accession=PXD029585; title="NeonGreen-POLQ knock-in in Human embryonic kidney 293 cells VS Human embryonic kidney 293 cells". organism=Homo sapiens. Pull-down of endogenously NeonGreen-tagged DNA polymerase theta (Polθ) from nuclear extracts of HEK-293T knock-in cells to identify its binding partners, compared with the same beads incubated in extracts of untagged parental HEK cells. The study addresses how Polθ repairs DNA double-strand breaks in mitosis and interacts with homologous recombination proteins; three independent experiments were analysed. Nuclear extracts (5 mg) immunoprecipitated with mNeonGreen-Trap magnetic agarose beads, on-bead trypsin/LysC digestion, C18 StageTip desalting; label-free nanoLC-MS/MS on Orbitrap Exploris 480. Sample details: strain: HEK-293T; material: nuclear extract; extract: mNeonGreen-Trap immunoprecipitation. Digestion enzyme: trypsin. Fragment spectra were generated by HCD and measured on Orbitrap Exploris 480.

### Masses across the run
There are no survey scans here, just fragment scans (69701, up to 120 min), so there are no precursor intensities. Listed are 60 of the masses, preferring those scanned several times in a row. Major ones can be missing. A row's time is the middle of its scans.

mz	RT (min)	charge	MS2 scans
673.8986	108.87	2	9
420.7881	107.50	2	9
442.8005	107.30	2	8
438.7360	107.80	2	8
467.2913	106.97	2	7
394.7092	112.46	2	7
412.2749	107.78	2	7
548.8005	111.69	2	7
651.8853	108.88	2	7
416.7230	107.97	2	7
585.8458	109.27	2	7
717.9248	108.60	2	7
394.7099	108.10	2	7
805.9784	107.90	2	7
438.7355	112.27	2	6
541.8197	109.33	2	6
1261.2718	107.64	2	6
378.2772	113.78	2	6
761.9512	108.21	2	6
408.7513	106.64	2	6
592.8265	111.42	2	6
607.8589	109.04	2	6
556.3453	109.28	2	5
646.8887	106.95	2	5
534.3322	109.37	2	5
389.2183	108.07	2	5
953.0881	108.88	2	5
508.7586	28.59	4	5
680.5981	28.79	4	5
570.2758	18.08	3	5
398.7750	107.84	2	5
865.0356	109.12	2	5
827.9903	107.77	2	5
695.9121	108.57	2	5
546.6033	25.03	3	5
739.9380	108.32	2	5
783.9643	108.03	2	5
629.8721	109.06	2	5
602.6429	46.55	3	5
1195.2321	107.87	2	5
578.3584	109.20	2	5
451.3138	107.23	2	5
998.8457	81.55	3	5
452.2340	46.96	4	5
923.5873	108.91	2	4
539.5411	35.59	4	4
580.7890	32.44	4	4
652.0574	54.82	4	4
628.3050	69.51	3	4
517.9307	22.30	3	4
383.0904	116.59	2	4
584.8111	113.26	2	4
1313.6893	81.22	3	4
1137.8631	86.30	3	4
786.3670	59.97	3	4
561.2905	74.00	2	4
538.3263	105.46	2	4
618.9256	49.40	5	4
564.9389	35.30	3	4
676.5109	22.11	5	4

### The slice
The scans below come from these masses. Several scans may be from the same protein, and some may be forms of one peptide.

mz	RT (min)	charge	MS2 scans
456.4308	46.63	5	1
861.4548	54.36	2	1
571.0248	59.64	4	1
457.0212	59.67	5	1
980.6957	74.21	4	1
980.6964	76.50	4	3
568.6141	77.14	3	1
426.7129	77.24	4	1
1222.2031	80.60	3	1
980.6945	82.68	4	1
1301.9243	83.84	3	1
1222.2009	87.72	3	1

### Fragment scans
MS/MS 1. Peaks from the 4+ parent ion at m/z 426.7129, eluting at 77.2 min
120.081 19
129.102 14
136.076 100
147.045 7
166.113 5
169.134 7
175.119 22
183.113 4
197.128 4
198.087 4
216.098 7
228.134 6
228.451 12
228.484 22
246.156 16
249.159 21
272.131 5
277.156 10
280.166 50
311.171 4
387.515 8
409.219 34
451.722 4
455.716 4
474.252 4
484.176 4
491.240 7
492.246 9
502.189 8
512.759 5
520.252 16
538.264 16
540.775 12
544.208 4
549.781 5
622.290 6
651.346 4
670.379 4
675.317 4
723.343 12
Proposed sequence: no peptide assigned

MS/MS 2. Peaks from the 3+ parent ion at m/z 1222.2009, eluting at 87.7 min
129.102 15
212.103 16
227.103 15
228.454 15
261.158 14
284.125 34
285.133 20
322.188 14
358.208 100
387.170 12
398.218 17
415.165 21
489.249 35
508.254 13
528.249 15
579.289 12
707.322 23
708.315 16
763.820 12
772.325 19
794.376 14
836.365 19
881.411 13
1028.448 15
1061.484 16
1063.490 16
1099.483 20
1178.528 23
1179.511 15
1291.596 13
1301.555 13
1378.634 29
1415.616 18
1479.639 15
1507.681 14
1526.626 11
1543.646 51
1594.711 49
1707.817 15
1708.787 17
Proposed sequence: ALHGEATNSM[Oxidation]ASDNQPEGMISESLDNLESMMPNK (0.99)
Protein: Double-stranded RNA-specific adenosine deaminase (ADAR, P55265)
Annotated peaks:
| m/z | ion |
|---|---|
| 129.102 | y1-H2O |
| 212.103 | int. PN |
| 227.103 | int. PE |
| 261.158 | y2 |
| 284.125 | int. PEG |
| 322.188 | b3 |
| 358.208 | y3 |
| 415.165 | int. PEGM |
| 489.249 | y4 |
| 508.254 | b5 |
| 528.249 | int. PEGMI |
| 579.289 | b6 |
| 707.322 | y6 |
| 763.820 | b15-NH3^2 |
| 772.325 | b15^2 |
| 794.376 | b8 |
| 836.365 | y7 |
| 881.411 | b9 |
| 1028.448 | b10 |
| 1061.484 | y19^2 |
| 1063.490 | y9 |
| 1099.483 | b11 |
| 1178.528 | y10 |
| 1291.596 | y11 |
| 1301.555 | b13 |
| 1378.634 | y12 |
| 1479.639 | b28^2 |
| 1507.681 | y13 |
| 1526.626 | b15-NH3 |
| 1543.646 | b15 |
| 1594.711 | y14 |

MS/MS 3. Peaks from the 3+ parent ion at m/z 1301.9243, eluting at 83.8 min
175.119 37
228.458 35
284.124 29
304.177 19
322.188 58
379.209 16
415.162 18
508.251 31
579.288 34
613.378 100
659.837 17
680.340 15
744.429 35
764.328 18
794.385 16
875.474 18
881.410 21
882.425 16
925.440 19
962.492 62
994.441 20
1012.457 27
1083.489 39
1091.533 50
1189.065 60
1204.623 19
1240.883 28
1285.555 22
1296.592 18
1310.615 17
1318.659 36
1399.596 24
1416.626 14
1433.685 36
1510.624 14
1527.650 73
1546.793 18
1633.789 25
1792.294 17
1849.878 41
Compared with scan 2, the neutral mass is about 239.17 Da heavier. The peaks in common include that scan's b3, b5, b6, b8 and b9.
Proposed sequence: ALHGEATNSMASDNQPEGMISESLDNLESMMPNKVR (0.99)
Protein: Double-stranded RNA-specific adenosine deaminase (ADAR, P55265)
Annotated peaks:
| m/z | ion |
|---|---|
| 175.119 | y1 |
| 284.124 | int. PEG |
| 304.177 | b3-H2O |
| 322.188 | b3 |
| 379.209 | b4 |
| 415.162 | int. PEGM |
| 508.251 | b5 |
| 579.288 | b6 |
| 613.378 | y5 |
| 659.837 | y11^2 |
| 680.340 | b7 |
| 744.429 | y6 |
| 764.328 | b15^2 |
| 794.385 | b8 |
| 881.410 | b9 |
| 925.440 | y16^2 |
| 962.492 | y8 |
| 994.441 | b10-H2O |
| 1012.457 | b10 |
| 1083.489 | b11 |
| 1091.533 | y9 |
| 1189.065 | y21^2 |
| 1204.623 | y10 |
| 1285.555 | b13 |
| 1318.659 | y11 |
| 1399.596 | b14 |
| 1433.685 | y12 |
| 1510.624 | b15-NH3 |
| 1527.650 | b15 |
| 1546.793 | y13 |
| 1633.789 | y14 |
| 1849.878 | y16 |

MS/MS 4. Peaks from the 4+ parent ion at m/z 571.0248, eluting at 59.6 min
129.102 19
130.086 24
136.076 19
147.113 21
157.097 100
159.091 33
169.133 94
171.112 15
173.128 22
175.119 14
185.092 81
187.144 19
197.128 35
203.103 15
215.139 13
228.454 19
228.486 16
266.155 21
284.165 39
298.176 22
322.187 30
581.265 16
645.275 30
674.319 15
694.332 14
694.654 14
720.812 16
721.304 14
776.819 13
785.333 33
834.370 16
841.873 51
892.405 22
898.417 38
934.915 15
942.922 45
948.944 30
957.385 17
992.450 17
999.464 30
Proposed sequence: SPVTTLLECM[Oxidation]HKLGNSCEFR (0.90)
Protein: Double-stranded RNA-specific adenosine deaminase (ADAR, P55265)
Annotated peaks:
| m/z | ion |
|---|---|
| 157.097 | a2 |
| 169.133 | int. PV-CO |
| 171.112 | int. LG |
| 175.119 | y1 |
| 185.092 | b2 |
| 187.144 | int. TL-CO |
| 197.128 | int. PV |
| 203.103 | int. TT |
| 215.139 | int. TL |
| 298.176 | int. PVT |
| 322.187 | y2 |
| 720.812 | y12^2 |
| 776.819 | y13-NH3^2 |
| 785.333 | y13^2 |
| 841.873 | y14^2 |
| 898.417 | y15^2 |
| 948.944 | y16^2 |
| 999.464 | y17^2 |

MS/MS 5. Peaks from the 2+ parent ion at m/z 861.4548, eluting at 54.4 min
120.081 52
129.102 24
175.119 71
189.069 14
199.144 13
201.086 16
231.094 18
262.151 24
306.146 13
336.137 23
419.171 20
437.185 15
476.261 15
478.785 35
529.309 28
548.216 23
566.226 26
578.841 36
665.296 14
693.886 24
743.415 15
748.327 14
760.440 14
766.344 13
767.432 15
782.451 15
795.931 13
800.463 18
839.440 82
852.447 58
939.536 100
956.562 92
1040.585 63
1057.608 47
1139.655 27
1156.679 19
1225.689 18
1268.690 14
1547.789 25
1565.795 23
Proposed sequence: MGFTEVTPVTGASLRR (0.99)
Protein: Double-stranded RNA-specific adenosine deaminase (ADAR, P55265)
Annotated peaks:
| m/z | ion |
|---|---|
| 120.081 | imm F |
| 175.119 | y1 |
| 189.069 | b2 |
| 306.146 | int. GFT |
| 336.137 | b3 |
| 419.171 | b4-H2O |
| 437.185 | b4 |
| 478.785 | y9^2 |
| 529.309 | y10^2 |
| 548.216 | b5-H2O |
| 566.226 | b5 |
| 578.841 | y11^2 |
| 665.296 | b6 |
| 693.886 | y13^2 |
| 743.415 | y7-NH3 |
| 748.327 | b7-H2O |
| 760.440 | y7 |
| 766.344 | b7 |
| 795.931 | y15^2 |
| 852.447 | prec-H2O^2 |
| 939.536 | y9-NH3 |
| 956.562 | y9 |
| 1040.585 | y10-NH3 |
| 1057.608 | y10 |
| 1139.655 | y11-NH3 |
| 1156.679 | y11 |
| 1268.690 | y12-NH3 |
| 1547.789 | b15 |

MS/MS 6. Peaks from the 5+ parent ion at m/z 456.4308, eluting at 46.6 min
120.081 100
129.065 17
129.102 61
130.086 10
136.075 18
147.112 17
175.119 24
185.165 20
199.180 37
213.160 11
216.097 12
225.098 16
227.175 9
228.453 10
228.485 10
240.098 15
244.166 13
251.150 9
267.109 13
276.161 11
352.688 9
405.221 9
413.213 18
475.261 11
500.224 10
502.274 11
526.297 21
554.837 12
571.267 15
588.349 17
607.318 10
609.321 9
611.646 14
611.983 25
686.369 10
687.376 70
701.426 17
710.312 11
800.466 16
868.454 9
Proposed sequence: SHGFAAEFKLVDQSGPPHEPK (0.90)
Protein: Double-stranded RNA-specific adenosine deaminase (ADAR, P55265)
Annotated peaks:
| m/z | ion |
|---|---|
| 120.081 | imm F |
| 129.102 | y1-H2O |
| 130.086 | y1-NH3 |
| 147.112 | y1 |
| 225.098 | b2 |
| 244.166 | y2 |
| 352.688 | y6^2 |
| 500.224 | b5 |
| 571.267 | b6 |
| 607.318 | y5 |
| 686.369 | y6-H2O |

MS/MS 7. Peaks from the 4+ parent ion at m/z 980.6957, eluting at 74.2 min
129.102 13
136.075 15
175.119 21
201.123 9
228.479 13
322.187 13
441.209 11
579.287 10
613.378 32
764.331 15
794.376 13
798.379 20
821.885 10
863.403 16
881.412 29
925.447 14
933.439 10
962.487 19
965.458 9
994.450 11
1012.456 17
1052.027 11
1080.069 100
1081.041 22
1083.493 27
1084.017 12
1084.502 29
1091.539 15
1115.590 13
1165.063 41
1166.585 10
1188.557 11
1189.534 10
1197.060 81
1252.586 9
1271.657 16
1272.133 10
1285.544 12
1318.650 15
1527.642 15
Against scan 3, this peptide measures about 16.00 Da heavier. Shared peaks include that scan's b15, b15^2, y1, y5, y8, y9, y11 and y16^2. Shifted by that mass, divided by the ion's charge: that scan's y21^2 to 1197.060.
Proposed sequence: ALHGEATNSMASDNQPEGM[Oxidation]ISESLDNLESMMPNKVR (0.90)
Protein: Double-stranded RNA-specific adenosine deaminase (ADAR, P55265)
Annotated peaks:
| m/z | ion |
|---|---|
| 175.119 | y1 |
| 201.123 | int. IS |
| 322.187 | b3 |
| 441.209 | b9^2 |
| 579.287 | b6 |
| 613.378 | y5 |
| 764.331 | b15^2 |
| 794.376 | b8 |
| 798.379 | y21^3 |
| 863.403 | b9-H2O |
| 881.412 | b9 |
| 925.447 | y16^2 |
| 962.487 | y8 |
| 994.450 | b10-H2O |
| 1012.456 | b10 |
| 1083.493 | b11 |
| 1084.017 | y19^2 |
| 1084.502 | b11 M+1 |
| 1091.539 | y9 |
| 1165.063 | y21-CH4SO^2 |
| 1188.557 | y21-NH3^2 |
| 1197.060 | y21^2 |
| 1252.586 | y22-NH3^2 |
| 1285.544 | b13 |
| 1318.650 | y11 |
| 1527.642 | b15 |

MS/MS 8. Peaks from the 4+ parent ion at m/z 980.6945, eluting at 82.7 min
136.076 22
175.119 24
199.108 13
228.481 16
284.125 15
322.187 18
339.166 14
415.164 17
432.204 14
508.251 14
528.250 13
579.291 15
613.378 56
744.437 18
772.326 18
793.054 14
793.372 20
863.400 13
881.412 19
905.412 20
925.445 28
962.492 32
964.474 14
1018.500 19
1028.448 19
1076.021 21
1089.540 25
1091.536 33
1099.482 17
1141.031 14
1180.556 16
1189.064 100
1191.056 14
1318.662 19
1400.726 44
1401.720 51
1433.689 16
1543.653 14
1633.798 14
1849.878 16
The same precursor as scan 7, but 8 min later. A modification may sit on another residue here, which would move the fragments between the two sites. Recurring here: scan 7's b6, b9, y1, y5, y8, y9, y11 and y16^2.
Proposed sequence: ALHGEATNSM[Oxidation]ASDNQPEGMISESLDNLESMMPNKVR (0.90)
Protein: Double-stranded RNA-specific adenosine deaminase (ADAR, P55265)
Annotated peaks:
| m/z | ion |
|---|---|
| 175.119 | y1 |
| 284.125 | int. PEG |
| 322.187 | b3 |
| 415.164 | int. PEGM |
| 432.204 | b9-H2O^2 |
| 508.251 | b5 |
| 528.250 | int. PEGMI |
| 579.291 | b6 |
| 613.378 | y5 |
| 772.326 | b15^2 |
| 863.400 | b9-H2O |
| 881.412 | b9 |
| 925.445 | y16^2 |
| 962.492 | y8 |
| 1028.448 | b10 |
| 1076.021 | y19^2 |
| 1091.536 | y9 |
| 1099.482 | b11 |
| 1180.556 | y21-NH3^2 |
| 1189.064 | y21^2 |
| 1318.662 | y11 |
| 1433.689 | y12 |
| 1543.653 | b15 |
| 1633.798 | y14 |
| 1849.878 | y16 |
Another precursor seems to contribute: ADHQPLTEASYVNLPTIALCNTDSPLR (3+, m/z 980.49): y8 905.412, y9 1018.500, y10 1089.540, y13 1400.726

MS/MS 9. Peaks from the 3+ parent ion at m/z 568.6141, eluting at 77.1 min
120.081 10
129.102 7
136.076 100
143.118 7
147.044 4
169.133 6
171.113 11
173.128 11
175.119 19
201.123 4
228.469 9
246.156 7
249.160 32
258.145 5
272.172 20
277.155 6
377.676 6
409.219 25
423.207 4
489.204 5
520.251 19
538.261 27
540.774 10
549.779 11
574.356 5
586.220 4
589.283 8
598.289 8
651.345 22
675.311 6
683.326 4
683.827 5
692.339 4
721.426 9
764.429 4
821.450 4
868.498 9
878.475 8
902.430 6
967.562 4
Proposed sequence: unidentified

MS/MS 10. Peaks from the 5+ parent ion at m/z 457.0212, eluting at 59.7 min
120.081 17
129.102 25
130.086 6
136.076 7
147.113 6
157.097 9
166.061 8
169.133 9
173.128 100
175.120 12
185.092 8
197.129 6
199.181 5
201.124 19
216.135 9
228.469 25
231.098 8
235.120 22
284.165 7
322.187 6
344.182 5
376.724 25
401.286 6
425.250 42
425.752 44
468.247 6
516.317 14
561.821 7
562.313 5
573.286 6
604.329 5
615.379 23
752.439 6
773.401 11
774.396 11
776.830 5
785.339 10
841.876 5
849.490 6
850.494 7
The same neutral mass as scan 4, at another charge and at about the same time. Shared peaks include that scan's b2, y1, y2, y13^2 and y14^2.
Proposed sequence: SPVTTLLECM[Oxidation]HKLGNSCEFR (0.90)
Protein: Double-stranded RNA-specific adenosine deaminase (ADAR, P55265)
Annotated peaks:
| m/z | ion |
|---|---|
| 120.081 | imm F |
| 157.097 | a2 |
| 175.120 | y1 |
| 185.092 | b2 |
| 284.165 | b3 |
| 322.187 | y2 |
| 468.247 | b5-H2O |
| 776.830 | y13-NH3^2 |
| 785.339 | y13^2 |
| 841.876 | y14^2 |

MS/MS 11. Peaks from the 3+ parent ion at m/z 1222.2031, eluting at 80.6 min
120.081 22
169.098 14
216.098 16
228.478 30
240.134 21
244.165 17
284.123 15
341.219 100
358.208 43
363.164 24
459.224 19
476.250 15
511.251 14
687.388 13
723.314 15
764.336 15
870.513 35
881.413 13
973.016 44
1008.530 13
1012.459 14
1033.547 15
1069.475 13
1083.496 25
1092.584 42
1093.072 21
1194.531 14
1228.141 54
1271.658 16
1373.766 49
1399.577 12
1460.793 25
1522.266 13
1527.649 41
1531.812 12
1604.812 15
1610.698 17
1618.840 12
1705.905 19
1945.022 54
Proposed sequence: ALHGEATNSMASDNQPEGMISESLDNLESMM[Oxidation]PNK (0.45) / ALHGEATNSMASDNQPEGMISESLDNLESM[Oxidation]MPNK (0.45)
These differ only in where the modification sits.
Protein: Double-stranded RNA-specific adenosine deaminase (ADAR, P55265)
Annotated peaks for the first candidate:
| m/z | ion |
|---|---|
| 284.123 | int. PEG |
| 358.208 | y3 |
| 723.314 | y6 |
| 764.336 | b15^2 |
| 881.413 | b9 |
| 1012.459 | b10 |
| 1069.475 | y19^2 |
| 1083.496 | b11 |
| 1194.531 | y10 |
| 1399.577 | b14 |
| 1527.649 | b15 |
| 1610.698 | y14 |
Another precursor seems to contribute: QSFLFGTQNTSPSSPAAPAASSASPMFKPIFTAPPK (3+, m/z 1222.62): b2 216.098, y2 244.165, y3 341.219, b3 363.164, b4 476.250, y8 870.513, y12 1373.766, y13 1460.793, y16 1705.905, y19 1945.022

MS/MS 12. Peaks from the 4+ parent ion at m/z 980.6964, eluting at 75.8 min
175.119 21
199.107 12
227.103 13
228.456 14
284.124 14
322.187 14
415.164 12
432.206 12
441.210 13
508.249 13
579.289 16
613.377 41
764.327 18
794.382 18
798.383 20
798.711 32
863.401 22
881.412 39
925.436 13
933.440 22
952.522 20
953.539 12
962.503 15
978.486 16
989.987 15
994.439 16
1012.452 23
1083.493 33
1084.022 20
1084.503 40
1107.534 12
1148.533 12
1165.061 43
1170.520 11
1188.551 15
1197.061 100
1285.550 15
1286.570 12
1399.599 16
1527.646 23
Same precursor as scan 7, but 2 min later. A modification may sit on another residue here, which would move the fragments between the two sites. Recurring here: that scan's b13, b15, b15^2, y1, y5, y19^2, y21^2 and y21^3.
Proposed sequence: ALHGEATNSMASDNQPEGMISESLDNLESMM[Oxidation]PNKVR (0.50) / ALHGEATNSMASDNQPEGMISESLDNLESM[Oxidation]MPNKVR (0.45)
These differ only in where the modification sits.
Protein: Double-stranded RNA-specific adenosine deaminase (ADAR, P55265)
Annotated peaks for the first candidate:
| m/z | ion |
|---|---|
| 175.119 | y1 |
| 199.107 | int. PE-CO |
| 227.103 | int. PE |
| 284.124 | int. PEG |
| 322.187 | b3 |
| 415.164 | int. PEGM |
| 432.206 | b9-H2O^2 |
| 441.210 | b9^2 |
| 508.249 | b5 |
| 579.289 | b6 |
| 613.377 | y5 |
| 764.327 | b15^2 |
| 794.382 | b8 |
| 798.383 | y21^3 |
| 798.711 | y21^3 M+1 |
| 863.401 | b9-H2O |
| 881.412 | b9 |
| 933.440 | y16^2 |
| 978.486 | y8 |
| 989.987 | y17^2 |
| 994.439 | b10-H2O |
| 1012.452 | b10 |
| 1083.493 | b11 |
| 1084.022 | y19^2 |
| 1084.503 | b11 M+1 |
| 1107.534 | y9 |
| 1148.533 | y20^2 |
| 1165.061 | y21-CH4SO^2 |
| 1170.520 | b12 |
| 1188.551 | y21-NH3^2 |
| 1197.061 | y21^2 |
| 1285.550 | b13 |
| 1399.599 | b14 |
| 1527.646 | b15 |

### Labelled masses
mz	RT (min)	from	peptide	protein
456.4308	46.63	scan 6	SHGFAAEFKLVDQSGPPHEPK	ADAR
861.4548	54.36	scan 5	MGFTEVTPVTGASLRR	ADAR
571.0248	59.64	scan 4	SPVTTLLECM[Oxidation]HKLGNSCEFR	ADAR
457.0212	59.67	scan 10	SPVTTLLECM[Oxidation]HKLGNSCEFR	ADAR
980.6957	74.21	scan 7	ALHGEATNSMASDNQPEGM[Oxidation]ISESLDNLESMMPNKVR	ADAR
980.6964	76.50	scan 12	ALHGEATNSMASDNQPEGMISESLDNLESMM[Oxidation]PNKVR (site uncertain)	ADAR
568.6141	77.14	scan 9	unassigned	-
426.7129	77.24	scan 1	unassigned	-
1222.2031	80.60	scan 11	ALHGEATNSMASDNQPEGMISESLDNLESMM[Oxidation]PNK (site uncertain)	ADAR
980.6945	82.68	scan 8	ALHGEATNSM[Oxidation]ASDNQPEGMISESLDNLESMMPNKVR	ADAR
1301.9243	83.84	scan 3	ALHGEATNSMASDNQPEGMISESLDNLESMMPNKVR	ADAR
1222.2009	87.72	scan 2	ALHGEATNSM[Oxidation]ASDNQPEGMISESLDNLESMMPNK	ADAR

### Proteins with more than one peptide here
- Scans 2, 3, 4, 5, 6, 7, 8, 10, 11 and 12: 5 peptides of Double-stranded RNA-specific adenosine deaminase (ADAR, P55265). These scans cover residues 614-633, 679-714, 737-757 and 802-817 of its 1226 residues.